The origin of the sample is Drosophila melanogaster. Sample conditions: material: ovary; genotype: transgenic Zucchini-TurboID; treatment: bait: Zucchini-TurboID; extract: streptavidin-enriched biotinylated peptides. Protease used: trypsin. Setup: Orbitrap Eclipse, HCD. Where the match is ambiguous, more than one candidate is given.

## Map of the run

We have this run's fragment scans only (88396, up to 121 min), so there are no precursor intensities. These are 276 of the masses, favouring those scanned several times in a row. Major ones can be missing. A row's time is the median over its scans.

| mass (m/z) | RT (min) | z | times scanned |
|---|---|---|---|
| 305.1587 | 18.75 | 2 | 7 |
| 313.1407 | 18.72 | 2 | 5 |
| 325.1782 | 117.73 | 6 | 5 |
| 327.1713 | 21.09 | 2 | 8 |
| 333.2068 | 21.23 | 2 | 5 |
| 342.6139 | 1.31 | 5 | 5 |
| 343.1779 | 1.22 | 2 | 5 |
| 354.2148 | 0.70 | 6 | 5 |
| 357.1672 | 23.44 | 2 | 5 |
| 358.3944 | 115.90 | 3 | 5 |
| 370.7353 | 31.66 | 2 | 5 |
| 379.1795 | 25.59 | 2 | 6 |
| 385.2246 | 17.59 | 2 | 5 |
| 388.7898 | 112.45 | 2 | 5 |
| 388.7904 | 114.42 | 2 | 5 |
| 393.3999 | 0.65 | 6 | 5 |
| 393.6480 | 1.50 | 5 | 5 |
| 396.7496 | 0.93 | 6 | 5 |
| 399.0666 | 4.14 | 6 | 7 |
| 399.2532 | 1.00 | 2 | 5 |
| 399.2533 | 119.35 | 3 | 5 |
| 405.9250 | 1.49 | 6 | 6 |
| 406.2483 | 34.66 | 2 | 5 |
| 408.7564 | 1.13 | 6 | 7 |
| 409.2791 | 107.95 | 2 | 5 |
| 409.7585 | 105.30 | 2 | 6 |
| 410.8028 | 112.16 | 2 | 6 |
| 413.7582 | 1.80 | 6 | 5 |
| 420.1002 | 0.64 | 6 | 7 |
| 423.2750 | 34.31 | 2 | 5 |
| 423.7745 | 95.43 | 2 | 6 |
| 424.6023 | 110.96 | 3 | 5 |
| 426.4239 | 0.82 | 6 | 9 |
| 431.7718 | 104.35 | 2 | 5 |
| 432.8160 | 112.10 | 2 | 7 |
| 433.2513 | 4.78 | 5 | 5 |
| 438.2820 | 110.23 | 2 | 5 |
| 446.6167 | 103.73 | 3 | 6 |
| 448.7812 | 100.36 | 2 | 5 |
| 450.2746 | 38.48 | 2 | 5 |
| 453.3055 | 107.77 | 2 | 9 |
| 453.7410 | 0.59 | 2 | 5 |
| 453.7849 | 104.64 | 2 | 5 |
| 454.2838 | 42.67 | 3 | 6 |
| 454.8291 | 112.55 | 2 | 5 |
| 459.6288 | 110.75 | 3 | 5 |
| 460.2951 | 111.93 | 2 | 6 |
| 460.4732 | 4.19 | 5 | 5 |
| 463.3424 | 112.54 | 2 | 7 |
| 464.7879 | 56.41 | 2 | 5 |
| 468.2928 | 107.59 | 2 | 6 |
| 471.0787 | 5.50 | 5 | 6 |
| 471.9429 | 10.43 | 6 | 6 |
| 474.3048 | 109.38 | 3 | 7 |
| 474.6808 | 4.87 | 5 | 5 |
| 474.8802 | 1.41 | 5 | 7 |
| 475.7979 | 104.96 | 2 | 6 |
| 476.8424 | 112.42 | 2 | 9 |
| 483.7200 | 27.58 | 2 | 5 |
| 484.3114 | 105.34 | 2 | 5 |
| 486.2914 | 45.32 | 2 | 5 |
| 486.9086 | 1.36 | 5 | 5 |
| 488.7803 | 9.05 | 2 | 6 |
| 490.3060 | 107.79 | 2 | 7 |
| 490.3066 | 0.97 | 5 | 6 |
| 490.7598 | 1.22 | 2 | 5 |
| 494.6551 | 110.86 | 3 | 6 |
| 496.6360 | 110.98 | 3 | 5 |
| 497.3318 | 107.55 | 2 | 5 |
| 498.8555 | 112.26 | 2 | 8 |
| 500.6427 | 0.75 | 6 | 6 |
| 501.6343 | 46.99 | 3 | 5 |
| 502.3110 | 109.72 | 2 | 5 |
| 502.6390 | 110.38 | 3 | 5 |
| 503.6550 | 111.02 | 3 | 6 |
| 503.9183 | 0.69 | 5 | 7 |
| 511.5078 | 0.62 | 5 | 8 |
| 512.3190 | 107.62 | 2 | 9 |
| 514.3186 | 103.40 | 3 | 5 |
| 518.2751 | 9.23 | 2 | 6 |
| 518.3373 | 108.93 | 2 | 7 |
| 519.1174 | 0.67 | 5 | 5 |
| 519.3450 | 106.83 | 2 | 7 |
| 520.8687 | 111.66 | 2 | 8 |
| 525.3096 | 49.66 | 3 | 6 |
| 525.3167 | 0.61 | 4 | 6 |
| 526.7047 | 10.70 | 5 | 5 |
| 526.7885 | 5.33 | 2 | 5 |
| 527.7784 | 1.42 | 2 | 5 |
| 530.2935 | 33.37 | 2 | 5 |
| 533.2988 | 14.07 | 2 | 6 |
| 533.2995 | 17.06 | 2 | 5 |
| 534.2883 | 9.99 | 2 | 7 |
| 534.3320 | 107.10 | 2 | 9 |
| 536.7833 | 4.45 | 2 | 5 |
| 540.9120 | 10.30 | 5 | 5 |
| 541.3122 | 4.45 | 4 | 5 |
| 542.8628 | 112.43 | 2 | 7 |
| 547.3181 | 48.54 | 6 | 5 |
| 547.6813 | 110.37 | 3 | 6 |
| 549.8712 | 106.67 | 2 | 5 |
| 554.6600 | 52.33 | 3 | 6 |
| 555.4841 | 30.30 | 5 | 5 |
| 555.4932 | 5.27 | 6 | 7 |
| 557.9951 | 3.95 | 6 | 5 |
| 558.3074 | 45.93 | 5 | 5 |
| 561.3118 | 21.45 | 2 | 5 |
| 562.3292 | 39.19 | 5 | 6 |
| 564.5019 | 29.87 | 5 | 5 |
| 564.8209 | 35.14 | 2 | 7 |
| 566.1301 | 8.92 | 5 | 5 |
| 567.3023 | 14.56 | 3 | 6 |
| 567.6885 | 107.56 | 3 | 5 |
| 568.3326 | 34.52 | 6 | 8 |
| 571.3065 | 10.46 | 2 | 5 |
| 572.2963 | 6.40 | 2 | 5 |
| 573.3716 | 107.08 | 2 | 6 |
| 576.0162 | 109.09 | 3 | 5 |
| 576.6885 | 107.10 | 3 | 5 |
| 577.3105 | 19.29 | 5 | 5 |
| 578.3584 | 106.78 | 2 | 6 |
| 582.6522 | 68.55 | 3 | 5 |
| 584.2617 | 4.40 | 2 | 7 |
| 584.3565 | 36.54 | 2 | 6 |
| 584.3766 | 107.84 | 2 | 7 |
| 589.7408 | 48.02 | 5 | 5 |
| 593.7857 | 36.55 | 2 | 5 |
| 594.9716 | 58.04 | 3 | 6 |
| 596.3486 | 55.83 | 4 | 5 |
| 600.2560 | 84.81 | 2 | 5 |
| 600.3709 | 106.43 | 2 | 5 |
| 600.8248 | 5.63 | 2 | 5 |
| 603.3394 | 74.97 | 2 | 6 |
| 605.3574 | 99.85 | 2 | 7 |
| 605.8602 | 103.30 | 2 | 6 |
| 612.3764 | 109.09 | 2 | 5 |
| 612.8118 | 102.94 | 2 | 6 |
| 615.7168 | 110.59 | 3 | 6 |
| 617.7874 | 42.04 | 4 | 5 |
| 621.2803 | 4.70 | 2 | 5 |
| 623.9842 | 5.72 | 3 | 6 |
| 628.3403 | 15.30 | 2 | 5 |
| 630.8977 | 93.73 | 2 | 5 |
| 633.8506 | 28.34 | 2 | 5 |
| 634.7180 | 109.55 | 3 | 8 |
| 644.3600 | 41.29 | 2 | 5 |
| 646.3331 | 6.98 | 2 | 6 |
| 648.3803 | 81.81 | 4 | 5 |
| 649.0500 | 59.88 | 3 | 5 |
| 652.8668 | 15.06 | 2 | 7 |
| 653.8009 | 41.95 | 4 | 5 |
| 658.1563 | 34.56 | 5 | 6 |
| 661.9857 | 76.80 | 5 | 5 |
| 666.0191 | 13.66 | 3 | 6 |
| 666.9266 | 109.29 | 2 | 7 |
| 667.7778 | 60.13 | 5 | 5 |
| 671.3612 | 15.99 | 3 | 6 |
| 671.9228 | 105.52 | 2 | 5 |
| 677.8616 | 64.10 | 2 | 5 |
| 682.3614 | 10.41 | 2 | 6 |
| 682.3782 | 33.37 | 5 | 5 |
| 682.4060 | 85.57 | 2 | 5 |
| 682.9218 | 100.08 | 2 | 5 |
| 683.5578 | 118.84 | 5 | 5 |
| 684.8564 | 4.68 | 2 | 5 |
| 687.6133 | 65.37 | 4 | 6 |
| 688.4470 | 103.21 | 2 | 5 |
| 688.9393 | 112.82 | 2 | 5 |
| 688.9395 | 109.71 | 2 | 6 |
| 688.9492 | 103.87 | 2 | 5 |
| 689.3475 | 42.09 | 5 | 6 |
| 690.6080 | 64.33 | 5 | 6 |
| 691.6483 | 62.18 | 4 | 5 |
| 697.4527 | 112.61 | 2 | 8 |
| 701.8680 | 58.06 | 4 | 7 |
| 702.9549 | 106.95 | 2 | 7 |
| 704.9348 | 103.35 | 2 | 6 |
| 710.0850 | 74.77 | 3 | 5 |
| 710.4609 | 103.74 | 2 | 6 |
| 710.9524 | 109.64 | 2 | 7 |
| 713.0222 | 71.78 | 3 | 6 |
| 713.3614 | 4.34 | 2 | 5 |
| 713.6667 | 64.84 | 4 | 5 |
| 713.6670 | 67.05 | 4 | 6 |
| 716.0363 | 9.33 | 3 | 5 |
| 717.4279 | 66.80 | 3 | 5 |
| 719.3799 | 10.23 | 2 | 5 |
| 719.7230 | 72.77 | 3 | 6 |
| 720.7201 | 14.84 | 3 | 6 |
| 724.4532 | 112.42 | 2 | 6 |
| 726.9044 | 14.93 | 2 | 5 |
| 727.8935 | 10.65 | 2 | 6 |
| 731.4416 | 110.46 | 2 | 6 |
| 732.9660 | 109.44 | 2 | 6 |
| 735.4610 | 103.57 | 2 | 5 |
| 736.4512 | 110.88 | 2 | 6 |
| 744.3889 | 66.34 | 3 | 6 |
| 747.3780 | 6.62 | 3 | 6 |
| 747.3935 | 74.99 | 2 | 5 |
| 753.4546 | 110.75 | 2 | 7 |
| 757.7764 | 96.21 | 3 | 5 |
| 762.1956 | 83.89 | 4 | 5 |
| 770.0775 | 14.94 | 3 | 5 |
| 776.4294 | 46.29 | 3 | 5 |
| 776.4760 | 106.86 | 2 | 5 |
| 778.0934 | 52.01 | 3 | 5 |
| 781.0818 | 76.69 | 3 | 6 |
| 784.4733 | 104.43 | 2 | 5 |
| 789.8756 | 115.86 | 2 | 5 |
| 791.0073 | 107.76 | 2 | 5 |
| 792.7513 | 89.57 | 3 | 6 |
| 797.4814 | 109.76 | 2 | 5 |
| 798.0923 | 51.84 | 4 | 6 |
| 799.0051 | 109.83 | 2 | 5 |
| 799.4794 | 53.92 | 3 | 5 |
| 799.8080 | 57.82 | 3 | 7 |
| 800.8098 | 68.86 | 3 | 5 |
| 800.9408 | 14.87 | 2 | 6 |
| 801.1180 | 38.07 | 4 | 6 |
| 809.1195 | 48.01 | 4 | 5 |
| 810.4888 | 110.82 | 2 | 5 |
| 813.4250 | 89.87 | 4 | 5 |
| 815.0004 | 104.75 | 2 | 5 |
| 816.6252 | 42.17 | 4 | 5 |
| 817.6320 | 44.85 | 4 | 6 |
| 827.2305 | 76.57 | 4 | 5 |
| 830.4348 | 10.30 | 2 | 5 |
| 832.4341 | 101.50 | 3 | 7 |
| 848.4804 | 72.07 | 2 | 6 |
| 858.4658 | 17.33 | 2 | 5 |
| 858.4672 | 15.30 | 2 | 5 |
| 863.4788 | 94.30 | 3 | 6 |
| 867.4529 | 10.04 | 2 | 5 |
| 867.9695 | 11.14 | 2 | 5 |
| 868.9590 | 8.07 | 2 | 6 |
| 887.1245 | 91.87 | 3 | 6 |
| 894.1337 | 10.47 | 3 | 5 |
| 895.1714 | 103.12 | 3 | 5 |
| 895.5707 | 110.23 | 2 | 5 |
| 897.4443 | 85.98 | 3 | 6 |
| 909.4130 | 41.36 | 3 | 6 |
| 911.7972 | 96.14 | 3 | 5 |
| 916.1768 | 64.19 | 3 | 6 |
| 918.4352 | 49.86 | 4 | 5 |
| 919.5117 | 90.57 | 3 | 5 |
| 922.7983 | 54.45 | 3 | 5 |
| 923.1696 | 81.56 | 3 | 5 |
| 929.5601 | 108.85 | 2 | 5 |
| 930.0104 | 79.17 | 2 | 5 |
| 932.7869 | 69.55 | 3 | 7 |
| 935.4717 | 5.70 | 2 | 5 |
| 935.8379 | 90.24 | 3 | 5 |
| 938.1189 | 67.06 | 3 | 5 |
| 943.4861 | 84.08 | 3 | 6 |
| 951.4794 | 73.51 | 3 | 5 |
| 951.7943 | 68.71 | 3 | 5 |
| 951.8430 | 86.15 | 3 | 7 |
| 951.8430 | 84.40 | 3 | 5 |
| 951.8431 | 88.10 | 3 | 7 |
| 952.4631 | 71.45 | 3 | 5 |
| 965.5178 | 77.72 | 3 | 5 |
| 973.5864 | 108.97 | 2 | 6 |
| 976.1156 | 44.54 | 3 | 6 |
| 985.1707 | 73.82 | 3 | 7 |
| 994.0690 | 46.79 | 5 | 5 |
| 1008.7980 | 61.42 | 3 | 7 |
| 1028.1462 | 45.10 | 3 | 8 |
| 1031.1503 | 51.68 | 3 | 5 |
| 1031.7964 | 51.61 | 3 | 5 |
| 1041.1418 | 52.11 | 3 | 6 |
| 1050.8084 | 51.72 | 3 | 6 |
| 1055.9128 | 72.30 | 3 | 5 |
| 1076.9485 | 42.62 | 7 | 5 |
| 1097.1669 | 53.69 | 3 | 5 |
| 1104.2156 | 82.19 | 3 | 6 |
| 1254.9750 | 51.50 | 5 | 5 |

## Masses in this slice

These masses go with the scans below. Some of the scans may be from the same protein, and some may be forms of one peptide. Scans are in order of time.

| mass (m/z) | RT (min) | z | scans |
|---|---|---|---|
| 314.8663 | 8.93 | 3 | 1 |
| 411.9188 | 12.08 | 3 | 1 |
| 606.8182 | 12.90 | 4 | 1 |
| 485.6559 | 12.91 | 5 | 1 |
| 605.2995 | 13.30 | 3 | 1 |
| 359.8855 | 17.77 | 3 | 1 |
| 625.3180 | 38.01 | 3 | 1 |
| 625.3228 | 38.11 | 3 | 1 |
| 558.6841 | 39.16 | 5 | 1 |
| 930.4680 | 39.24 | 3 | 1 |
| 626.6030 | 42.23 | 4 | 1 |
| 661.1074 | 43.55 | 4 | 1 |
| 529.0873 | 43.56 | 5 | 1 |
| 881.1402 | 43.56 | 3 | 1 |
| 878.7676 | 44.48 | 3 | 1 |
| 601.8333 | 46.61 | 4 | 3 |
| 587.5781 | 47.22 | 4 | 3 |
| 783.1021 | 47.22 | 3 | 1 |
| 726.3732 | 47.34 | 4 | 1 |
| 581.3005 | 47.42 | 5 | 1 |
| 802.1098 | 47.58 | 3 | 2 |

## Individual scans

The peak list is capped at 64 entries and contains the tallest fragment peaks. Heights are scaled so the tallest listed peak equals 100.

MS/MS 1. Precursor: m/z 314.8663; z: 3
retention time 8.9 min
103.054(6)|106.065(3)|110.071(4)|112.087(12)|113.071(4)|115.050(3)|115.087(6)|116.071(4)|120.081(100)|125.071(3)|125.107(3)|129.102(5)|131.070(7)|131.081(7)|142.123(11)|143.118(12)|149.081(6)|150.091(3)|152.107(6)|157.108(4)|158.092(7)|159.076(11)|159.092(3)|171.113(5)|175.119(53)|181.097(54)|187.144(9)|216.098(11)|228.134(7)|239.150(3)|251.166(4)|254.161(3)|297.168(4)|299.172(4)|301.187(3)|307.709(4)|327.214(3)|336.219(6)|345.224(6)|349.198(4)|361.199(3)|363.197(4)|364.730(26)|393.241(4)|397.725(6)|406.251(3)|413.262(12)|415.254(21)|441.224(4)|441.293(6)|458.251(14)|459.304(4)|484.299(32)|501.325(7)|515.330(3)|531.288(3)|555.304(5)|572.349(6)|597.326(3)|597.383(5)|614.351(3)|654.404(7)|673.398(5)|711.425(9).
Annotated peaks: y1 +R 175.119, y4 +AVR 501.325, y4 2+ 251.166, y5 2+ +L 307.709, y6 2+ +G 336.219, y7 2+ +G 364.730, y8 2+ +T 415.254, y1-H2O 157.108, y1-NH3 158.092, y3-NH3 413.262, y4-NH3 484.299, y5-NH3 597.383, y6-NH3 654.404, y7-NH3 711.425, y8-H2O 2+ 406.251, a2 187.144, internal TGG 216.098, internal GGL 228.134, internal GGLA 299.172, internal AVR 327.214, immonium R-NH3 112.087
First choice: LTGGLAVRR
Reliability: 99%

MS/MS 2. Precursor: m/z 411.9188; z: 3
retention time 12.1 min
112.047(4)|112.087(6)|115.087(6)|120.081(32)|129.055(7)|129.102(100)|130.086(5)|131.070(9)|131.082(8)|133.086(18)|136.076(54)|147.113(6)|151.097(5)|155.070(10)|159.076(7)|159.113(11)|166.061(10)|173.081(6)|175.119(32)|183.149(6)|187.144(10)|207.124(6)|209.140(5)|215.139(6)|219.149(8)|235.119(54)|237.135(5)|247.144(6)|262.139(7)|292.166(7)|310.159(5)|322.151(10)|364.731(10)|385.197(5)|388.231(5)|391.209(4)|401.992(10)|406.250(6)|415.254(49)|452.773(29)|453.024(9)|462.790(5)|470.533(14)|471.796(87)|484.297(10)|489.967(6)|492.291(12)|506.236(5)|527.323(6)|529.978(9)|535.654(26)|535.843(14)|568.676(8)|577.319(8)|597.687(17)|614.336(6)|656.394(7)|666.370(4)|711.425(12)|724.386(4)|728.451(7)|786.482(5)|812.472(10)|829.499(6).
Relative to scan 1, this peptide measures about 291.16 Da heavier. Recurring here: scan 1's y1, y7 2+ and y8 2+.
Annotated peaks: y1 +R 175.119, y7 728.451, y7 2+ 364.731, y8 +T 829.499, y8 2+ 415.254, y9 2+ +L 471.796, y10 2+ +K 535.843, b2 +YK 292.166, y4-NH3 484.297, y7-NH3 711.425, y8-NH3 812.472, y9-H2O 2+ 462.790, immonium R-NH3 112.087, immonium Y 136.076
First choice: YKLTGGLAVRR
Reliability: 99%

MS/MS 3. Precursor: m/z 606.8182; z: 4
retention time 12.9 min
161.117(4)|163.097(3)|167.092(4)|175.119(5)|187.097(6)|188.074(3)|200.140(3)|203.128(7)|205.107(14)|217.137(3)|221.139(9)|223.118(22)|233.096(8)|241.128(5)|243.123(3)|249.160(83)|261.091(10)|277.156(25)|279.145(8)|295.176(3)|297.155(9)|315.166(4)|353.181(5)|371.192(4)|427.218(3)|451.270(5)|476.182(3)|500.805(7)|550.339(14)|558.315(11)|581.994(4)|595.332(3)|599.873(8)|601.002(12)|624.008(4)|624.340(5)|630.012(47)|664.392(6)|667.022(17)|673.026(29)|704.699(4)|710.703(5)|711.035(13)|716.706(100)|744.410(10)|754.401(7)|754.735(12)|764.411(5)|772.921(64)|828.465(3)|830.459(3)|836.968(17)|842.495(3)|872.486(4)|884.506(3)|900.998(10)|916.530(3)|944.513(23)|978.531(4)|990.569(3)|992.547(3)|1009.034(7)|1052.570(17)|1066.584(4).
Annotated peaks: y1 +R 175.119, y8 2+ 451.270, y9 2+ +V 500.805, y10 2+ +V 550.339, y11 2+ +V 599.873, y12 2+ +E 664.392, y13 2+ +C(+57.02) 744.410, y14 2+ +G 772.921, y15 2+ +K 836.968, y15 3+ 558.315, y16 2+ +A 872.486, y16 3+ 581.994, y17 2+ +G 900.998, y17 3+ 601.002, y18 2+ +S 944.513, y18 3+ 630.012, y19 2+ +E 1009.034, y19 3+ 673.026, y20 3+ +M 716.706, y21 3+ +I 754.401, b2 +YI 277.156, y8-NH3 884.506, y14-NH3 2+ 764.411, a2 249.160, internal AK 200.140, internal ME-CO 233.096, internal ME 261.091, y21 3+ iso1 754.735
First choice: YIMESGAKGC(+57.02)EVVVSGKLRGQR
Reliability: 99%

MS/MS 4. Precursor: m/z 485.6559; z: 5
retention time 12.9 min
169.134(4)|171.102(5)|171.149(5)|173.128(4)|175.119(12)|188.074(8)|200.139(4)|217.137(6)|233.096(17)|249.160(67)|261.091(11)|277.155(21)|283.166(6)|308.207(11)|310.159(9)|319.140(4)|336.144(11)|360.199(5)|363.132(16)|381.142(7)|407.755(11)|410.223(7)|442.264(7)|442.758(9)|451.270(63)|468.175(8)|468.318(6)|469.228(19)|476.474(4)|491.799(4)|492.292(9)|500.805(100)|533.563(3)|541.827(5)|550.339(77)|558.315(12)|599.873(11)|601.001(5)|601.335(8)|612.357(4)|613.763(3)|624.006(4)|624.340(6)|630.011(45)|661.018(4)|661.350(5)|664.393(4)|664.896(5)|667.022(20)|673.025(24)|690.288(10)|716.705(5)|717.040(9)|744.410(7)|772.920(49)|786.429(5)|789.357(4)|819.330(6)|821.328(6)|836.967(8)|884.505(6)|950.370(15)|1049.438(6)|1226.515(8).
Same neutral mass as scan 3, at another charge and at about the same time. Shared peaks include that scan's y13 2+, y14 2+, y15 2+, y15 3+, y17 3+, y18 3+, y19 3+ and y20 3+.
Annotated peaks: y1 +R 175.119, y3 +GQ 360.199, y7 2+ 407.755, y8 2+ +S 451.270, y9 2+ +V 500.805, y10 2+ +V 550.339, y11 2+ +V 599.873, y12 2+ +E 664.393, y13 2+ +C(+57.02) 744.410, y14 2+ +G 772.920, y15 2+ +K 836.967, y15 3+ 558.315, y17 3+ +GA 601.001, y18 3+ +S 630.011, y19 3+ +E 673.025, y20 3+ +M 716.705, b2 +YI 277.155, b9 2+ 469.228, b11 +C(+57.02)E 1226.515, b11 2+ 613.763, y5-NH3 612.357, y8-NH3 884.505, y8-H2O 2+ 442.264, y8-NH3 2+ 442.758, y9-H2O 2+ 491.799, y9-NH3 2+ 492.292, y10-NH3 2+ 541.827, a2 249.160, internal AK 200.139, internal ME-CO 233.096, internal ME 261.091, y17 3+ iso1 601.335, y12 2+ iso1 664.896, y20 3+ iso1 717.040
First choice: YIMESGAKGC(+57.02)EVVVSGKLRGQR
Reliability: 99%

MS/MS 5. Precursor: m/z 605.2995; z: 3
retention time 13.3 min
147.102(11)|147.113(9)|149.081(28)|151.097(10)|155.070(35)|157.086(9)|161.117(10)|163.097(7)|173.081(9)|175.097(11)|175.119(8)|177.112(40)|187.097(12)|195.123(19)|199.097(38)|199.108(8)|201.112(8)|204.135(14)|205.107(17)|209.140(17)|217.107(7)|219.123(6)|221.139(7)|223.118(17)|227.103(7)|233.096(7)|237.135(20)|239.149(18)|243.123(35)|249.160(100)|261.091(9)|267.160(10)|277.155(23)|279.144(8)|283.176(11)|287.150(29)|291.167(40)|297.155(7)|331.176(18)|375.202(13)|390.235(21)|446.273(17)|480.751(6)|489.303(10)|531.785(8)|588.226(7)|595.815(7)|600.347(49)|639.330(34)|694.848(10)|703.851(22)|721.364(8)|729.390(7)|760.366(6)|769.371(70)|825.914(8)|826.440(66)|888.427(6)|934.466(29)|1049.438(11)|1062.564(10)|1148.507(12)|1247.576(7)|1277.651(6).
Against scan 3, this peptide measures about 610.37 Da lighter. Shared peaks include scan 3's b2. Shifted by that mass, divided by the ion's charge: that scan's y15 2+ to 531.785 (y10 2+ here), y17 2+ to 595.815 (y12 2+ here), y18 2+ to 639.330 (y13 2+ here), y19 2+ to 703.851 (y14 2+ here).
Annotated peaks: y1 +K 147.113, y2 +G 204.135, y3 +S 291.167, y4 +V 390.235, y5 +V 489.303, y9 934.466, y10 +K 1062.564, y10 2+ 531.785, y12 2+ +GA 595.815, y13 +S 1277.651, y13 2+ 639.330, y14 2+ +E 703.851, y15 2+ +M 769.371, y16 2+ +I 825.914, b2 +YI 277.155, y14-H2O 2+ 694.848, y15-H2O 2+ 760.366, a2 249.160
First choice: YIMESGAKGC(+57.02)EVVVSGK
Reliability: 99%

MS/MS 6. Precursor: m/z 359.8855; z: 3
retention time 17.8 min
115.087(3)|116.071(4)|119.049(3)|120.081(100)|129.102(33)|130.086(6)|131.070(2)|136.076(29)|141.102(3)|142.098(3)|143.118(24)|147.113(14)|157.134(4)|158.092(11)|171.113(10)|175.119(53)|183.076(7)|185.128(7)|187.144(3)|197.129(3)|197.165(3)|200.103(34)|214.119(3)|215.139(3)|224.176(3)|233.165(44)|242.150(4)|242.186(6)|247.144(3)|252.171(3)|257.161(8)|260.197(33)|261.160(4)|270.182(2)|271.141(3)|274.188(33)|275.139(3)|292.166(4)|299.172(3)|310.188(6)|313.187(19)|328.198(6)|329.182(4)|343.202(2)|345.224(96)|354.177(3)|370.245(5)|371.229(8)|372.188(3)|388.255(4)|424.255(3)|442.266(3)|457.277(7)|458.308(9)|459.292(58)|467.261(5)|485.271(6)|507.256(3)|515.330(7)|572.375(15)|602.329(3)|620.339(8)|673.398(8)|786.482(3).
Compared with scan 2, the neutral mass is about 156.10 Da lighter. Recurring here: that scan's b2 and y1. Shifted by that mass: that scan's y8 to 673.398 (y7 here).
Annotated peaks: y1 +R 175.119, y2 +V 274.188, y3 +A 345.224, y4 +L 458.308, y5 +G 515.330, y7 +TG 673.398, y8 +L 786.482, b2 +YK 292.166, b6 620.339, y1-NH3 158.092, y2-NH3 257.161, y3-NH3 328.198, b2-NH3 275.139, b6-H2O 602.329, internal GLA 242.150, internal GGLA 299.172, internal LTGG 329.182, immonium Y 136.076
First choice: YKLTGGLAVR
Reliability: 99%

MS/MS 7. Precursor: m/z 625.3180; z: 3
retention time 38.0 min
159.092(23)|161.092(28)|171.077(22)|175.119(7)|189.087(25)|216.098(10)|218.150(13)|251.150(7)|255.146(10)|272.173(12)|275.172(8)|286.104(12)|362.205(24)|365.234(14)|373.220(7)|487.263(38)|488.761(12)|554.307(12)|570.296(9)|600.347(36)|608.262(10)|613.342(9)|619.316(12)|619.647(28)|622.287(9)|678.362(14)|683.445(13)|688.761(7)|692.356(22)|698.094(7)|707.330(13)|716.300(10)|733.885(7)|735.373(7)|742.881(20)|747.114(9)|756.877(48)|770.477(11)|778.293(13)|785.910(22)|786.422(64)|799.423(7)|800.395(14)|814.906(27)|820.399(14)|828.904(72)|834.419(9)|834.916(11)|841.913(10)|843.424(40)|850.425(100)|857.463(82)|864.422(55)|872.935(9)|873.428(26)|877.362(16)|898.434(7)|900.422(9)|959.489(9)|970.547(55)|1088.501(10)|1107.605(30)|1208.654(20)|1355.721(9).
Annotated peaks: y2 +AK 218.150, y3 +G 275.172, y4 +S 362.205, y6 +ME 622.287, y7 +I 735.373, y8 +Y 898.434, b5 608.262, b6 +V 707.330, b8 2+ +LR 488.761, b9 2+ +Y 570.296, b11 2+ +IM 692.356, b12 2+ +E 756.877, b13 2+ +S 800.395, b14 2+ +G 828.904, b15 2+ +A 864.422, y14-H2O 2+ 814.906, y15-H2O 2+ 850.425, b8-NH3 959.489, precursor-H2O 3+ 619.316, precursor-NH3 3+ 619.647, internal SGA 216.098
First choice: RAC(+57.02)YGVLRYIMESGAK
Reliability: 99%

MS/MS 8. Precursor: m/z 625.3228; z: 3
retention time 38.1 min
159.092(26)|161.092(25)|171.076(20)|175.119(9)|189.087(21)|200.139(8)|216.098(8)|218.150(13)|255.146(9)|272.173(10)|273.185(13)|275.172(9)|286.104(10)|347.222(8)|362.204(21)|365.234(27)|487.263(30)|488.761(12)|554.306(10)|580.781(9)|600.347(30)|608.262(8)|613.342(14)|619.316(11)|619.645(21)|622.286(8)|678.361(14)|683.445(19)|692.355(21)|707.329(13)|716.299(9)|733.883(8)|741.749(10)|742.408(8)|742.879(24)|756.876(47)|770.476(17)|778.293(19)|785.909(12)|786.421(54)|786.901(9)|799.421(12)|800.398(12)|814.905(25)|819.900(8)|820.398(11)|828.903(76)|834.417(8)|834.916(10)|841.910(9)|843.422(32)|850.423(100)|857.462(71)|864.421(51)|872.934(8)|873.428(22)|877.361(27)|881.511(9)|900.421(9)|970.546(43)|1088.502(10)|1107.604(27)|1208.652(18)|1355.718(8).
Same precursor as scan 7 and at about the same time. Shared peaks include that scan's b12 2+, b13 2+, b14 2+, b15 2+, y2, y3, y4 and y6.
Annotated peaks: y2 +AK 218.150, y3 +G 275.172, y4 +S 362.204, y6 +ME 622.286, b5 608.262, b6 +V 707.329, b8 2+ +LR 488.761, b11 2+ +YIM 692.355, b12 2+ +E 756.876, b13 2+ +S 800.398, b14 2+ +G 828.903, b15 2+ +A 864.421, y2-H2O 200.139, y14-H2O 2+ 814.905, y15-H2O 2+ 850.423, b14-H2O 2+ 819.900, precursor-H2O 3+ 619.316, precursor-NH3 3+ 619.645, internal SGA 216.098, b14-H2O 2+ iso1 820.398
First choice: RAC(+57.02)YGVLRYIMESGAK
Reliability: 90%

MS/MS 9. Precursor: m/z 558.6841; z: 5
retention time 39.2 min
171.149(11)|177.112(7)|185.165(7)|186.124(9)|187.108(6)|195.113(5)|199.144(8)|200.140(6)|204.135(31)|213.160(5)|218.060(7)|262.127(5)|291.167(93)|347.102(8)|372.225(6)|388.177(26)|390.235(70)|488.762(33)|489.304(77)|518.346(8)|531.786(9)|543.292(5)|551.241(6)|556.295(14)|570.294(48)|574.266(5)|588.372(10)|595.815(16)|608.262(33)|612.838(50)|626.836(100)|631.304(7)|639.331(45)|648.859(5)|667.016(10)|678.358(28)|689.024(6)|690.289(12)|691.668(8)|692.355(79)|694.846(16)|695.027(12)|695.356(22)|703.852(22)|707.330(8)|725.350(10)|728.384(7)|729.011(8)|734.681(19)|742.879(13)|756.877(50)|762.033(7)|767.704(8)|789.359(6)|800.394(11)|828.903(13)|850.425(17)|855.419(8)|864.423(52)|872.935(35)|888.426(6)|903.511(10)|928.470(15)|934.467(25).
Relative to scan 8, this peptide measures about 915.44 Da heavier. The peaks in common include that scan's b5, b6, b8 2+, b11 2+, b12 2+, b13 2+, b14 2+ and b15 2+.
Annotated peaks: y2 +GK 204.135, y3 +S 291.167, y4 +V 390.235, y5 +V 489.304, y6 +V 588.372, y9 +GC(+57.02)E 934.467, y10 2+ +K 531.786, y12 2+ +GA 595.815, y13 2+ +S 639.331, y14 2+ +E 703.852, y19 3+ 695.027, b3 +RAC(+57.02) 388.177, b4 +Y 551.241, b5 +G 608.262, b6 +V 707.330, b8 2+ +LR 488.762, b9 2+ +Y 570.294, b10 2+ +I 626.836, b11 2+ +M 692.355, b12 2+ +E 756.877, b13 2+ +S 800.394, b14 2+ +G 828.903, b15 2+ +A 864.423, b16 2+ +K 928.470, b18 3+ +GC(+57.02) 691.668, b19 3+ +E 734.681, b20 3+ +V 767.704, y2-H2O 186.124, y2-NH3 187.108, y4-H2O 372.225, y14-H2O 2+ 694.846, b15-H2O 2+ 855.419, internal VV-CO 171.149, internal VL-CO 185.165, internal VV 199.144, internal AK 200.140, internal VL 213.160, internal GC(+57.02) 218.060, internal GC(+57.02)E 347.102, y19 3+ iso1 695.356
First choice: RAC(+57.02)YGVLRYIMESGAKGC(+57.02)EVVVSGK
Reliability: 99%

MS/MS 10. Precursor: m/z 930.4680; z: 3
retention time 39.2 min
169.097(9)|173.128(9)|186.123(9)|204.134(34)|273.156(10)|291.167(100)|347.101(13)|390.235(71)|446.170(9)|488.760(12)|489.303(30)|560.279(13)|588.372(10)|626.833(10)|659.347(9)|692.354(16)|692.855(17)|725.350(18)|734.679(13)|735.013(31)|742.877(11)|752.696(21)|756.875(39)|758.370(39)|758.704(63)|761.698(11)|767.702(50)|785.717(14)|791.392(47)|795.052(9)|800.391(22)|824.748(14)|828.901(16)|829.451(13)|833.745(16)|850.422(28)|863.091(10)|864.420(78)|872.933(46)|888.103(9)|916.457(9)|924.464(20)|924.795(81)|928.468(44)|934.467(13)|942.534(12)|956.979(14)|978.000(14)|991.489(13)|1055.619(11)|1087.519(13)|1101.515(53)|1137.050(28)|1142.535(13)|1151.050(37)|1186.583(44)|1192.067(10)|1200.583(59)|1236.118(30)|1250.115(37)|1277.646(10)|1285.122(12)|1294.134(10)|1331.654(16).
Same neutral mass as scan 9, in a different charge state and at about the same time. Recurring here: that scan's b15 2+, b16 2+, y2, y3, y4, y5, y6 and y9.
Annotated peaks: y2 +GK 204.134, y3 +S 291.167, y4 +V 390.235, y5 +V 489.303, y6 +V 588.372, y9 +GC(+57.02)E 934.467, y13 1277.646, b8 2+ 488.760, b10 2+ +YI 626.833, b11 2+ +M 692.354, b12 2+ +E 756.875, b13 2+ +S 800.391, b14 2+ +G 828.901, b15 2+ +A 864.420, b16 2+ +K 928.468, b17 2+ +G 956.979, b19 2+ +C(+57.02)E 1101.515, b20 2+ +V 1151.050, b21 2+ +V 1200.583, b22 2+ +V 1250.115, y2-H2O 186.123, y3-H2O 273.156, y9-H2O 916.457, b13-H2O 2+ 791.392, b20-NH3 2+ 1142.535, b21-NH3 2+ 1192.067, b23-NH3 2+ 1285.122, precursor-H2O 3+ 924.464, precursor-NH3 3+ 924.795, internal GC(+57.02)E 347.101, internal GC(+57.02)EV 446.170, b11 2+ iso1 692.855
First choice: RAC(+57.02)YGVLRYIMESGAKGC(+57.02)EVVVSGK
Reliability: 99%

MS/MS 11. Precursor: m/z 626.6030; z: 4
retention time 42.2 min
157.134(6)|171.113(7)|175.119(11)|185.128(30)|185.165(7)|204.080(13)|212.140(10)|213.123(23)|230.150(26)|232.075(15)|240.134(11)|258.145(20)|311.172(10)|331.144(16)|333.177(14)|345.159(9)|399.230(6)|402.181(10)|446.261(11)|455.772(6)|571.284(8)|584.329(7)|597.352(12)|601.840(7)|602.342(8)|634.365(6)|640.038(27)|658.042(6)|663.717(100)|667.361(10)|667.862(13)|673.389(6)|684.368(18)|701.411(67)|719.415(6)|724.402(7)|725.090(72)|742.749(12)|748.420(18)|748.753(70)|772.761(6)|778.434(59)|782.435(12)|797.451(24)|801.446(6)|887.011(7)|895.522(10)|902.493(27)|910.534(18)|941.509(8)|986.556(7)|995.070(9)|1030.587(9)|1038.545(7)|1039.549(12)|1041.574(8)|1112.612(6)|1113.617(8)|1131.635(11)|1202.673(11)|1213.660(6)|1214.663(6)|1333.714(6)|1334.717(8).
Annotated peaks: y1 +R 175.119, y16 2+ 895.522, y16 3+ 597.352, y17 3+ +Q 640.038, y18 2+ +A 995.070, y18 3+ 663.717, y19 3+ +I 701.411, y20 3+ +A 725.090, y21 3+ +C(+57.02) 778.434, b2 +GL 171.113, b3 +C(+57.02) 331.144, b4 +A 402.181, y16-NH3 2+ 887.011, y18-NH3 2+ 986.556, internal AI-CO 157.134, internal AI 185.128, internal C(+57.02)A-CO 204.080, internal C(+57.02)A 232.075, internal LC(+57.02)A 345.159
First choice: GLC(+57.02)AIAQAESLRYKLTGGLAVRR
Reliability: 90%

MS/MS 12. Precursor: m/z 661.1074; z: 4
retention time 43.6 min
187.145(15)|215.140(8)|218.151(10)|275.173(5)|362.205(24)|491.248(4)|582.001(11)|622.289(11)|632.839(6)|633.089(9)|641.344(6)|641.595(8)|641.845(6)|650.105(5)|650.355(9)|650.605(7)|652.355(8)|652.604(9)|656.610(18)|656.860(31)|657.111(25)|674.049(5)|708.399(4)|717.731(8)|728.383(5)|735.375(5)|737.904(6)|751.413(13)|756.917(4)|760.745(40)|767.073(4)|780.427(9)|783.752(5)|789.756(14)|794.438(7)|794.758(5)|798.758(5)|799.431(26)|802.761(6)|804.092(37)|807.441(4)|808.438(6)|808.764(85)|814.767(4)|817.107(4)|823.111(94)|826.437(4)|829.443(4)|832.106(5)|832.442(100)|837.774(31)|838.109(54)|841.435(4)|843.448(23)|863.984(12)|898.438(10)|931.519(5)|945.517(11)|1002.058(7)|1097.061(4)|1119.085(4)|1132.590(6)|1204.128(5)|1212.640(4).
Compared with scan 8, the neutral mass is about 767.45 Da heavier. Shared peaks include that scan's y2, y3, y4 and y6. Shifted by that mass, divided by the ion's charge: scan 8's b14 2+ to 1212.640 (b22 2+ here).
Annotated peaks: y2 +AK 218.151, y3 +G 275.173, y4 +S 362.205, y5 +E 491.248, y6 +M 622.289, y7 +I 735.375, y8 +Y 898.438, y23 3+ 843.448, y23 4+ 632.839, b2 +LT 215.140, b14 2+ 737.904, b16 3+ +LR 582.001, b18 3+ +YI 674.049, b19 3+ +M 717.731, b20 3+ +E 760.745, b21 3+ +S 789.756, b22 2+ +G 1212.640, b22 3+ 808.764, b23 3+ +A 832.442, b16-NH3 2+ 863.984, b17-NH3 2+ 945.517, b18-NH3 2+ 1002.058, b22-NH3 2+ 1204.128, a2 187.145, precursor-H2O 4+ 656.610, y23 4+ iso1 633.089, precursor-H2O 4+ iso1 656.860, precursor-H2O 4+ iso2 657.111
First choice: LTGGLAVRRAC(+57.02)YGVLRYIMESGAK
Reliability: 99%

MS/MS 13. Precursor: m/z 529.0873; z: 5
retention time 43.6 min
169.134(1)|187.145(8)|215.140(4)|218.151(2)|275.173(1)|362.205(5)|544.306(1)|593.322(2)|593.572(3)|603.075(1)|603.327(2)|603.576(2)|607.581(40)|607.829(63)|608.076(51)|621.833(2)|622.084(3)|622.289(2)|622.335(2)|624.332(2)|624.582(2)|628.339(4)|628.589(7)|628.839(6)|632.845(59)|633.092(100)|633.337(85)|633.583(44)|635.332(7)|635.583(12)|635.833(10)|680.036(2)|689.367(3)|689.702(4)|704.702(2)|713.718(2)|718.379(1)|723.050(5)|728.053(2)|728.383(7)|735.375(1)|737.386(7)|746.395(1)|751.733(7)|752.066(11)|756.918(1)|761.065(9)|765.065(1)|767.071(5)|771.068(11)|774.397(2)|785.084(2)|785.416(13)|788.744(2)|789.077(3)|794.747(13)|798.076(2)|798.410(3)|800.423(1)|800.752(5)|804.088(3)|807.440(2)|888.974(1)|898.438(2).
The same neutral mass as scan 12, at another charge and at about the same time. The peaks in common include scan 12's b2, y2, y3, y4, y6, y7 and y8.
Annotated peaks: y2 +AK 218.151, y3 +G 275.173, y4 +S 362.205, y6 +ME 622.289, y7 +I 735.375, y8 +Y 898.438, b2 +LT 215.140, a2 187.145
First choice: LTGGLAVRRAC(+57.02)YGVLRYIMESGAK
Reliability: 90%

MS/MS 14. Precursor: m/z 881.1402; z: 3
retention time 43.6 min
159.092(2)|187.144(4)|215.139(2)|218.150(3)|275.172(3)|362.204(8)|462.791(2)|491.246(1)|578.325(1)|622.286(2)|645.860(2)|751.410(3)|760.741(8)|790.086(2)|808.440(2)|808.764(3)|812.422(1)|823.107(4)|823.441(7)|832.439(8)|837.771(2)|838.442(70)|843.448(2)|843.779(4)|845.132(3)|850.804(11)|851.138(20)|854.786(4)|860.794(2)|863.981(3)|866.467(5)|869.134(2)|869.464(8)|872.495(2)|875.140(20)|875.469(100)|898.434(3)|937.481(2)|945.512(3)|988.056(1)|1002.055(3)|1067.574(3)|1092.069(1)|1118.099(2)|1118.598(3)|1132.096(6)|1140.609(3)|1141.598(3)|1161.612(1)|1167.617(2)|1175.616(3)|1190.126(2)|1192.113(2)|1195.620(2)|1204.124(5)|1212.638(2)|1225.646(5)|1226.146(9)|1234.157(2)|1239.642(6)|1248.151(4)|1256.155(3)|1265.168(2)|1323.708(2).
Same neutral mass as scan 13, at another charge and at about the same time. Recurring here: that scan's b2, y2, y3, y4, y6 and y8.
Annotated peaks: y2 +AK 218.150, y3 +G 275.172, y4 +S 362.204, y5 +E 491.246, y6 +M 622.286, y8 +YI 898.434, y10 +LR 1167.617, y12 +GV 1323.708, y16 2+ 937.481, y23 3+ 843.448, b2 +LT 215.139, b9 2+ 462.791, b11 2+ +AC(+57.02) 578.325, b16 2+ 872.495, b20 2+ 1140.609, b22 2+ +SG 1212.638, b23 2+ +A 1248.151, y19-NH3 2+ 1092.069, y23-NH3 2+ 1256.155, b16-NH3 2+ 863.981, b17-NH3 2+ 945.512, b18-NH3 2+ 1002.055, b19-NH3 2+ 1067.574, b20-NH3 2+ 1132.096, b21-NH3 2+ 1175.616, b22-NH3 2+ 1204.124, b23-NH3 2+ 1239.642, a2 187.144, precursor-H2O 3+ 875.140, precursor-NH3 3+ 875.469, y23 3+ iso1 843.779
First choice: LTGGLAVRRAC(+57.02)YGVLRYIMESGAK
Reliability: 99%

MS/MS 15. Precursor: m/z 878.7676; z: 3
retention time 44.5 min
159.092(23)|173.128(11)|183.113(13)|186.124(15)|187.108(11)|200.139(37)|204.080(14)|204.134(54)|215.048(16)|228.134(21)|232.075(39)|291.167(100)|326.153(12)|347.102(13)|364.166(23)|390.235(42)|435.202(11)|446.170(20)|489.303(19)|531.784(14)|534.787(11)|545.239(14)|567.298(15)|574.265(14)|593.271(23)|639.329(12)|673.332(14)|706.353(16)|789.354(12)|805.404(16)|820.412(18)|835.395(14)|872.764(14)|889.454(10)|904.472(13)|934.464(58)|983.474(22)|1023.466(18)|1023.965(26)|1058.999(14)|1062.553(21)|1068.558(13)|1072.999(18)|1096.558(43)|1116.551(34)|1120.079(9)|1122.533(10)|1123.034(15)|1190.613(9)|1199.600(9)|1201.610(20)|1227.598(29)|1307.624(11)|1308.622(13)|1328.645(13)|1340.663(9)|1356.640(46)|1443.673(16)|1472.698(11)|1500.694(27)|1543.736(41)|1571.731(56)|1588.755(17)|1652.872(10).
Annotated peaks: y2 +GK 204.134, y3 +S 291.167, y4 +V 390.235, y5 +V 489.303, y9 934.464, y10 +K 1062.553, y10 2+ 531.784, y11 2+ +A 567.298, y12 +G 1190.613, y13 2+ +S 639.329, y21 2+ 1120.079, y22 2+ +Y 1201.610, b2 +AC(+57.02) 232.075, b7 820.412, b8 +Y 983.474, b9 +I 1096.558, b10 +M 1227.598, b11 +E 1356.640, b12 +S 1443.673, b13 +G 1500.694, b14 +A 1571.731, b18 2+ 1023.466, b19 2+ +V 1072.999, b20 2+ +V 1122.533, y2-H2O 186.124, y2-NH3 187.108, a2 204.080, a9 1068.558, a10 1199.600, a11 1328.645, a13 1472.698, a14 1543.736, precursor-NH3 3+ 872.764, internal AK 200.139, internal GC(+57.02)E 347.102, internal GC(+57.02)EV 446.170, b18 2+ iso1 1023.965, b20 2+ iso1 1123.034
First choice: AC(+57.02)YGVLRYIMESGAKGC(+57.02)EVVVSGK isolated at M+1
Reliability: 99%

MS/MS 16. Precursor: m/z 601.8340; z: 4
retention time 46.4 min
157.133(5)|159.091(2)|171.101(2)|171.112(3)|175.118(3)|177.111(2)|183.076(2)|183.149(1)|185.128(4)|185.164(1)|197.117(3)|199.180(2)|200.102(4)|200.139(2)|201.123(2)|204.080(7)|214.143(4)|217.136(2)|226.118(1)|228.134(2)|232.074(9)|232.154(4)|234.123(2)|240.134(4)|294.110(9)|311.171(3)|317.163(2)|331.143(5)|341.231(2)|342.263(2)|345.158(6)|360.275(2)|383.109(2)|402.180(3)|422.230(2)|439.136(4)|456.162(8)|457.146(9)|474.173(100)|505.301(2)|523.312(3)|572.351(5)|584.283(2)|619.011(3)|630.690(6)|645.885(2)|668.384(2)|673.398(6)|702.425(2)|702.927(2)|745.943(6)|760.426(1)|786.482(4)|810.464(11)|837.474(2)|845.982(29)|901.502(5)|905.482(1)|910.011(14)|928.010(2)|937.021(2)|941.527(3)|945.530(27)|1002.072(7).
Relative to scan 11, this peptide measures about 99.08 Da lighter. Recurring here: scan 11's b2, b3, b4 and y1. Moved by the same mass, divided by the ion's charge: scan 11's y16 2+ to 845.982 (y15 2+ here), y18 2+ to 945.530 (y17 2+ here), y18 3+ to 630.690 (y17 3+ here), y19 3+ to 668.384 (y18 3+ here).
Annotated peaks: y1 +R 175.118, y6 572.351, y7 +T 673.398, y8 +L 786.482, y11 2+ +RYK(+57.02) 645.885, y12 2+ +L 702.425, y13 2+ +S 745.943, y14 2+ +E 810.464, y15 2+ +A 845.982, y16 2+ +Q 910.011, y17 2+ +A 945.530, y17 3+ 630.690, y18 2+ +I 1002.072, y18 3+ 668.384, b2 +GL 171.112, b3 +C(+57.02) 331.143, b4 +A 402.180, y15-NH3 2+ 837.474, y16-NH3 2+ 901.502, y17-NH3 2+ 937.021, internal GGL 228.134, internal LC(+57.02)A 345.158, y12 2+ iso1 702.927
First choice: GLC(+57.02)AIAQAESLRYK(+57.02)LTGGLAVR
Reliability: 70%

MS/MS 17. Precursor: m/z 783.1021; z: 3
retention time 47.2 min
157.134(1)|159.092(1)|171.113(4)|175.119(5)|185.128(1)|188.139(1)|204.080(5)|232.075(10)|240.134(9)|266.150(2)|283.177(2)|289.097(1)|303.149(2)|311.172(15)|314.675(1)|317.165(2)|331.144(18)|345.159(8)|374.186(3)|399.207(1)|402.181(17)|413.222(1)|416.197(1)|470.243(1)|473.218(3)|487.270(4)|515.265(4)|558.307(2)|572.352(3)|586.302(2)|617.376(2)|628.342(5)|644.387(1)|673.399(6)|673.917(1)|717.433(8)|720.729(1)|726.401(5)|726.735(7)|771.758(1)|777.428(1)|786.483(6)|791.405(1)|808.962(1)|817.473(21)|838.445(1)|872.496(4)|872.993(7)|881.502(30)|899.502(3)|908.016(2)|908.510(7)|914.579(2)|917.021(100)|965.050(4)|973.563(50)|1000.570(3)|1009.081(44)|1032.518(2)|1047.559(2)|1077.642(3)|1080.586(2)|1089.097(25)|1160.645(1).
Against scan 11, the neutral mass is about 156.10 Da lighter. Recurring here: scan 11's b2, b3, b4 and y1. Shifted by that mass, divided by the ion's charge: that scan's y16 2+ to 817.473 (y15 2+ here), y18 2+ to 917.021 (y17 2+ here), y21 3+ to 726.401 (y20 3+ here).
Annotated peaks: y1 +R 175.119, y6 572.352, y7 +T 673.399, y8 +L 786.483, y9 +K 914.579, y10 +Y 1077.642, y11 2+ +R 617.376, y12 2+ +L 673.917, y13 2+ +S 717.433, y15 2+ +AE 817.473, y16 2+ +Q 881.502, y17 2+ +A 917.021, y18 2+ +I 973.563, y19 2+ +A 1009.081, y20 2+ +C(+57.02) 1089.097, y20 3+ 726.401, b2 +GL 171.113, b3 +C(+57.02) 331.144, b4 +A 402.181, b5 +I 515.265, b6 +A 586.302, y15-NH3 2+ 808.962, y16-H2O 2+ 872.496, y16-NH3 2+ 872.993, y17-H2O 2+ 908.016, y17-NH3 2+ 908.510, y18-NH3 2+ 965.050, y19-NH3 2+ 1000.570, y20-NH3 2+ 1080.586, a3 303.149, a4 374.186, a5 487.270, a6 558.307, precursor-NH3 3+ 777.428, internal AI-CO 157.134, internal AI 185.128, internal C(+57.02)A-CO 204.080, internal C(+57.02)A 232.075, internal LC(+57.02)A 345.159, internal C(+57.02)AIA 416.197, y20 3+ iso1 726.735
First choice: GLC(+57.02)AIAQAESLRYKLTGGLAVR
Reliability: 99%

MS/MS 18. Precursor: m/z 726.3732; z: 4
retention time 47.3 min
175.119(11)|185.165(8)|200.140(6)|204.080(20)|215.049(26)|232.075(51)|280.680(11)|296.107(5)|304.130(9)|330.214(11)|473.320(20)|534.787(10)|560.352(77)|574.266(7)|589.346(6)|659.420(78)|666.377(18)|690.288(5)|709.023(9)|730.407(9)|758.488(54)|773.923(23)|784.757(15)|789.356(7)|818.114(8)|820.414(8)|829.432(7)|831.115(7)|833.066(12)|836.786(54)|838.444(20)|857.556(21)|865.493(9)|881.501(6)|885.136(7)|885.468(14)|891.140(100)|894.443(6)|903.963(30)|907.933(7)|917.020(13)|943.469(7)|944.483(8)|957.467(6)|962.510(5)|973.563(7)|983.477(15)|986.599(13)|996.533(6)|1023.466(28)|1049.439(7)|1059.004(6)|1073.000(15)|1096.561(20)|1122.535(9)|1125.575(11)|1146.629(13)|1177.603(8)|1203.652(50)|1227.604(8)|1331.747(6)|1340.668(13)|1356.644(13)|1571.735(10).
Annotated peaks: y1 +R 175.119, y4 +GKL 473.320, y5 +S 560.352, y5 2+ 280.680, y6 +V 659.420, y6 2+ 330.214, y7 +V 758.488, y8 +V 857.556, y9 +E 986.599, y10 +C(+57.02) 1146.629, y11 +G 1203.652, y12 +K 1331.747, y12 2+ 666.377, y14 2+ +GA 730.407, y15 2+ +S 773.923, y16 2+ +E 838.444, y17 2+ +M 903.963, y21 3+ 784.757, y23 3+ +GV 836.786, y24 3+ +Y 891.140, y25 3+ +C(+57.02) 944.483, b2 +AC(+57.02) 232.075, b7 820.414, b8 +Y 983.477, b9 +I 1096.561, b10 +M 1227.604, b11 +E 1356.644, b14 +SGA 1571.735, b18 2+ 1023.466, b19 2+ +V 1073.000, b20 2+ +V 1122.535, y3-NH3 2+ 200.140, y16-H2O 2+ 829.432, a2 204.080
First choice: AC(+57.02)YGVLRYIMESGAKGC(+57.02)EVVVSGKLR
Reliability: 99%

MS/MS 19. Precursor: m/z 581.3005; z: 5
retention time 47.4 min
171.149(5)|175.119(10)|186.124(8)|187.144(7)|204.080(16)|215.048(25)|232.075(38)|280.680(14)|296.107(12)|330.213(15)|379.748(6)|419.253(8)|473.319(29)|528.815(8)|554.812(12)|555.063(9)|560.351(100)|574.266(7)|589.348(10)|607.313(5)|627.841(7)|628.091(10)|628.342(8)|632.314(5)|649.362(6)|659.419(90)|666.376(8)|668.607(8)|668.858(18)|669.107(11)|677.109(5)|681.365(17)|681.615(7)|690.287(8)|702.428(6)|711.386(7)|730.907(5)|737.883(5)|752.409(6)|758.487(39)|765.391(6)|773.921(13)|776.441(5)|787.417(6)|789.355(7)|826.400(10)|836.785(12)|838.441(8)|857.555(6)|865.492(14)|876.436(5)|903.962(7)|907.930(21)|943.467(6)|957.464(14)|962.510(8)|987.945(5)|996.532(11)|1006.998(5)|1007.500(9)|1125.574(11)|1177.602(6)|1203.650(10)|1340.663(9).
Same neutral mass as scan 18, at another charge and at about the same time. Recurring here: scan 18's y7, y8, y11, y12 2+, y15 2+, y16 2+, y17 2+ and y23 3+.
Annotated peaks: y1 +R 175.119, y4 +GKL 473.319, y5 +S 560.351, y5 2+ 280.680, y6 +V 659.419, y6 2+ 330.213, y7 +V 758.487, y7 2+ 379.748, y8 +V 857.555, y11 +GC(+57.02)E 1203.650, y12 2+ +K 666.376, y15 2+ +SGA 773.921, y16 2+ +E 838.441, y17 2+ +M 903.962, y23 3+ 836.785, b2 +AC(+57.02) 232.075, a2 204.080, internal KG 186.124
First choice: AC(+57.02)YGVLRYIMESGAKGC(+57.02)EVVVSGKLR
Reliability: 99%

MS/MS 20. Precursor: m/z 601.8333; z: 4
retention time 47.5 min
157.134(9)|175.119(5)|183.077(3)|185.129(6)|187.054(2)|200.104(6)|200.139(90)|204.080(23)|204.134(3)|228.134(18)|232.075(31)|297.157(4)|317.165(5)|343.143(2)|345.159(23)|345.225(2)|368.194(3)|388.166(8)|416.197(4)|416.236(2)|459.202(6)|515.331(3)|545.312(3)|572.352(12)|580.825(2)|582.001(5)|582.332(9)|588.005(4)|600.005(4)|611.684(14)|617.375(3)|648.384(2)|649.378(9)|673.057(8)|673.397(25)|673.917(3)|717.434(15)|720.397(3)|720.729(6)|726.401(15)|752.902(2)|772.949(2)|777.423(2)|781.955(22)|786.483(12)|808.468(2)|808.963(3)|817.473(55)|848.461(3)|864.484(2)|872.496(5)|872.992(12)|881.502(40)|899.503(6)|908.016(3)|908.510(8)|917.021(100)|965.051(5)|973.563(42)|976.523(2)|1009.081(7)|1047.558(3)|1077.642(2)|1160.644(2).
Against scan 17, this peptide measures about 57.02 Da heavier. Shared peaks include scan 17's y12 2+, y13 2+, y15 2+, y16 2+, y17 2+, y18 2+, y19 2+ and y20 3+. Moved by the same mass: scan 17's b2 to 228.134, b3 to 388.166, b4 to 459.202.
Annotated peaks: y1 +R 175.119, y3 +AV 345.225, y5 +GL 515.331, y6 +G 572.352, y7 +T 673.397, y8 +L 786.483, y10 +YK 1077.642, y11 2+ +R 617.375, y12 2+ +L 673.917, y13 2+ +S 717.434, y14 2+ +E 781.955, y15 2+ +A 817.473, y15 3+ 545.312, y16 2+ +Q 881.502, y16 3+ 588.005, y17 2+ +A 917.021, y17 3+ 611.684, y18 2+ +I 973.563, y18 3+ 649.378, y19 2+ +A 1009.081, y19 3+ 673.057, y20 3+ +C(+57.02) 726.401, b2 +(+57.02)-GL 228.134, b3 +C(+57.02) 388.166, b4 +A 459.202, y14-H2O 2+ 772.949, y15-H2O 2+ 808.468, y15-NH3 2+ 808.963, y16-H2O 2+ 872.496, y16-NH3 2+ 872.992, y17-H2O 2+ 908.016, y17-NH3 2+ 908.510, y18-NH3 2+ 965.051, a2 200.139, internal AI-CO 157.134, internal AI 185.129, internal AQ 200.104, internal C(+57.02)A-CO 204.080, internal C(+57.02)A 232.075, internal LC(+57.02)A 345.159, internal C(+57.02)AIA 416.197
First choice: (+57.02)-GLC(+57.02)AIAQAESLRYKLTGGLAVR
Reliability: 60%

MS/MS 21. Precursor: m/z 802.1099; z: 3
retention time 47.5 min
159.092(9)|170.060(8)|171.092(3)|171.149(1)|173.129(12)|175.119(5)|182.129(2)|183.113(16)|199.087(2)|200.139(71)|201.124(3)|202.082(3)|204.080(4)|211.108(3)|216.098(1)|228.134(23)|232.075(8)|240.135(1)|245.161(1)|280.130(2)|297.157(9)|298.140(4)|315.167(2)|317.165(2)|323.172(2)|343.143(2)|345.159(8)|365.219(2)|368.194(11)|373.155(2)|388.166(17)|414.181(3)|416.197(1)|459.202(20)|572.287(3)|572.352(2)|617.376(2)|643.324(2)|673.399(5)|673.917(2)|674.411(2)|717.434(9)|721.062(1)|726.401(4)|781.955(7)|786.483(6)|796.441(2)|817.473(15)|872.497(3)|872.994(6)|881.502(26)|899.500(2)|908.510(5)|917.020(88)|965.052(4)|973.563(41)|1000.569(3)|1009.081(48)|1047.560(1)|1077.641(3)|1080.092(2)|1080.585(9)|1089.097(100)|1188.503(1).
Against scan 17, this peptide measures about 57.02 Da heavier. Shared peaks include scan 17's y13 2+, y15 2+, y16 2+, y17 2+, y18 2+, y19 2+, y20 2+ and y20 3+. Moved by the same mass: scan 17's b2 to 228.134, b3 to 388.166, b4 to 459.202, b5 to 572.287, b6 to 643.324.
Annotated peaks: y1 +R 175.119, y6 572.352, y7 +T 673.399, y8 +L 786.483, y10 +YK 1077.641, y11 2+ +R 617.376, y12 2+ +L 673.917, y13 2+ +S 717.434, y14 2+ +E 781.955, y15 2+ +A 817.473, y16 2+ +Q 881.502, y17 2+ +A 917.020, y18 2+ +I 973.563, y19 2+ +A 1009.081, y20 2+ +C(+57.02) 1089.097, y20 3+ 726.401, b2 +(+57.02)-GL 228.134, b3 +C(+57.02) 388.166, b4 +A 459.202, b5 +I 572.287, b6 +A 643.324, y16-H2O 2+ 872.497, y16-NH3 2+ 872.994, y17-NH3 2+ 908.510, y18-NH3 2+ 965.052, y19-NH3 2+ 1000.569, y20-H2O 2+ 1080.092, y20-NH3 2+ 1080.585, a2 200.139, precursor-NH3 3+ 796.441, internal SL-CO 173.129, internal SL-H2O 183.113, internal SL 201.124, internal C(+57.02)A-CO 204.080, internal TGG 216.098, internal C(+57.02)A 232.075, internal LC(+57.02)A 345.159, internal C(+57.02)AIA 416.197
First choice: (+57.02)-GLC(+57.02)AIAQAESLRYKLTGGLAVR
Reliability: 65%

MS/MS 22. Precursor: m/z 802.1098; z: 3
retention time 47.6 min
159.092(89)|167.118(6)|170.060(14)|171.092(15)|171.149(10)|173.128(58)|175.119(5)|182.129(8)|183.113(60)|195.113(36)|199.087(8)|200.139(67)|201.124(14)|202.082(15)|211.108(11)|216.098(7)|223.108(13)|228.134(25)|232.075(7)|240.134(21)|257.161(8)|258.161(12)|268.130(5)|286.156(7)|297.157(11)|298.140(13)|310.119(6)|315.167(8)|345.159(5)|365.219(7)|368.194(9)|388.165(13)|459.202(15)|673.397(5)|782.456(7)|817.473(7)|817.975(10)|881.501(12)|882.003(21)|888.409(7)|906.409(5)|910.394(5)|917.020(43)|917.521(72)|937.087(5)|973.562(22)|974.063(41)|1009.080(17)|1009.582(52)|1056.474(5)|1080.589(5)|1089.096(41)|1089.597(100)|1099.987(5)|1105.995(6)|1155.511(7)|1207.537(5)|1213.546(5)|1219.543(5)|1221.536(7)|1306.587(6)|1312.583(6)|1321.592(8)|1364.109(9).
Annotated peaks: y1 +R 175.119, y7 673.397, y15 2+ 817.473, y16 2+ +Q 881.501, y17 2+ +A 917.020, y18 2+ +I 973.562, y19 2+ +A 1009.080, y20 2+ +C(+57.02) 1089.096, b2 +(+57.02)-GL 228.134, b3 +C(+57.02) 388.165, b4 +A 459.202, y2-NH3 257.161, y20-NH3 2+ 1080.589, a2 200.139, internal TGG 216.098, internal LC(+57.02)A 345.159, y15 2+ iso1 817.975, y16 2+ iso1 882.003, y17 2+ iso1 917.521, y18 2+ iso1 974.063, y20 2+ iso1 1089.597
First choice: (+57.02)-GLC(+57.02)AIAQAESLRYKLTGGLAVR
Reliability: 30%

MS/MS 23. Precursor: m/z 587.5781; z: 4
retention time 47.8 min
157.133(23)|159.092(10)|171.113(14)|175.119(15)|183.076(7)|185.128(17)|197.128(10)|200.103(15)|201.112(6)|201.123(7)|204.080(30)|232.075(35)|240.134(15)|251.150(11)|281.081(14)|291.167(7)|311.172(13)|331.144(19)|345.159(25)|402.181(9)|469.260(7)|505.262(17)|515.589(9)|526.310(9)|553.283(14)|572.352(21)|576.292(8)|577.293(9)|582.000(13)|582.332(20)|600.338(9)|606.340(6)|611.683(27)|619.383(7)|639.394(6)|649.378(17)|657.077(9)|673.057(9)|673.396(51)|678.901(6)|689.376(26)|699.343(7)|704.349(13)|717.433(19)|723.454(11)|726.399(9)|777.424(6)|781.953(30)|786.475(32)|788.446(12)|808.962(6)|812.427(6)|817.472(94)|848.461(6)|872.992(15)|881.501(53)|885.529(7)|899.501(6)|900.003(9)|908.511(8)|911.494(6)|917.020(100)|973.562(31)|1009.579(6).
The same neutral mass as scan 17, in a different charge state. Recurring here: that scan's y6, y7, y13 2+, y15 2+, y16 2+, y17 2+, y18 2+ and y20 3+.
Annotated peaks: y1 +R 175.119, y6 572.352, y7 +T 673.396, y13 2+ 717.433, y14 2+ +E 781.953, y15 2+ +A 817.472, y16 2+ +Q 881.501, y17 2+ +A 917.020, y17 3+ 611.683, y18 2+ +I 973.562, y18 3+ 649.378, y19 3+ +A 673.057, y20 3+ +C(+57.02) 726.399, b2 +GL 171.113, b3 +C(+57.02) 331.144, b4 +A 402.181, y15-NH3 2+ 808.962, y16-NH3 2+ 872.992, y17-NH3 2+ 908.511, internal AI-CO 157.133, internal AI 185.128, internal AQ 200.103, internal SL 201.123, internal C(+57.02)A-CO 204.080, internal C(+57.02)A 232.075, internal LC(+57.02)A 345.159
First choice: GLC(+57.02)AIAQAESLRYKLTGGLAVR
Reliability: 99%

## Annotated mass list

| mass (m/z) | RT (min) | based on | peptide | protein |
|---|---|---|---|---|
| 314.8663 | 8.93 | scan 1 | LTGGLAVRR | RpS3 |
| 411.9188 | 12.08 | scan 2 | YKLTGGLAVRR | RpS3 |
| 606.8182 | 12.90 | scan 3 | YIMESGAKGC(+57.02)EVVVSGKLRGQR | RpS3 |
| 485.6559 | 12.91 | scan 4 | YIMESGAKGC(+57.02)EVVVSGKLRGQR | RpS3 |
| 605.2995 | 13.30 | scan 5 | YIMESGAKGC(+57.02)EVVVSGK | RpS3 |
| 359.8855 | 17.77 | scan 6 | YKLTGGLAVR | RpS3 |
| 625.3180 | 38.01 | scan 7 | RAC(+57.02)YGVLRYIMESGAK | RpS3 |
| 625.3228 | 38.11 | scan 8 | RAC(+57.02)YGVLRYIMESGAK | RpS3 |
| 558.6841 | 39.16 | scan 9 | RAC(+57.02)YGVLRYIMESGAKGC(+57.02)EVVVSGK | RpS3 |
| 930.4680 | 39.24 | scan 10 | RAC(+57.02)YGVLRYIMESGAKGC(+57.02)EVVVSGK | RpS3 |
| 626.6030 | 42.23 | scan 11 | GLC(+57.02)AIAQAESLRYKLTGGLAVRR | RpS3 |
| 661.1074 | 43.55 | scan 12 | LTGGLAVRRAC(+57.02)YGVLRYIMESGAK | RpS3 |
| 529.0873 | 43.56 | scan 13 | LTGGLAVRRAC(+57.02)YGVLRYIMESGAK | RpS3 |
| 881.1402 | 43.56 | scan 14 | LTGGLAVRRAC(+57.02)YGVLRYIMESGAK | RpS3 |
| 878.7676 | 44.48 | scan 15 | AC(+57.02)YGVLRYIMESGAKGC(+57.02)EVVVSGK isolated at M+1 | RpS3 |
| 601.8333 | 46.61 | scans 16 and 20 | GLC(+57.02)AIAQAESLRYK(+57.02)LTGGLAVR (uncertain) | RpS3, if the peptide is right |
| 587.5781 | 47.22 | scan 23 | GLC(+57.02)AIAQAESLRYKLTGGLAVR | RpS3 |
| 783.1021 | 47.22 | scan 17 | GLC(+57.02)AIAQAESLRYKLTGGLAVR | RpS3 |
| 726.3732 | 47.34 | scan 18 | AC(+57.02)YGVLRYIMESGAKGC(+57.02)EVVVSGKLR | RpS3 |
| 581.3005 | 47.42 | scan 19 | AC(+57.02)YGVLRYIMESGAKGC(+57.02)EVVVSGKLR | RpS3 |
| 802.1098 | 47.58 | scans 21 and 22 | (+57.02)-GLC(+57.02)AIAQAESLRYKLTGGLAVR (uncertain) | RpS3, if the peptide is right |

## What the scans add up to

- Scans 1, 2, 3, 4, 5, 6, 7, 8, 9, 10, 11, 12, 13, 14, 15, 17, 18, 19 and 23: 12 peptides of Small ribosomal subunit protein uS3 (RpS3, Q06559). These scans cover residues 97-148 of its 246 residues. Scans 16, 20, 21 and 22 may belong here too.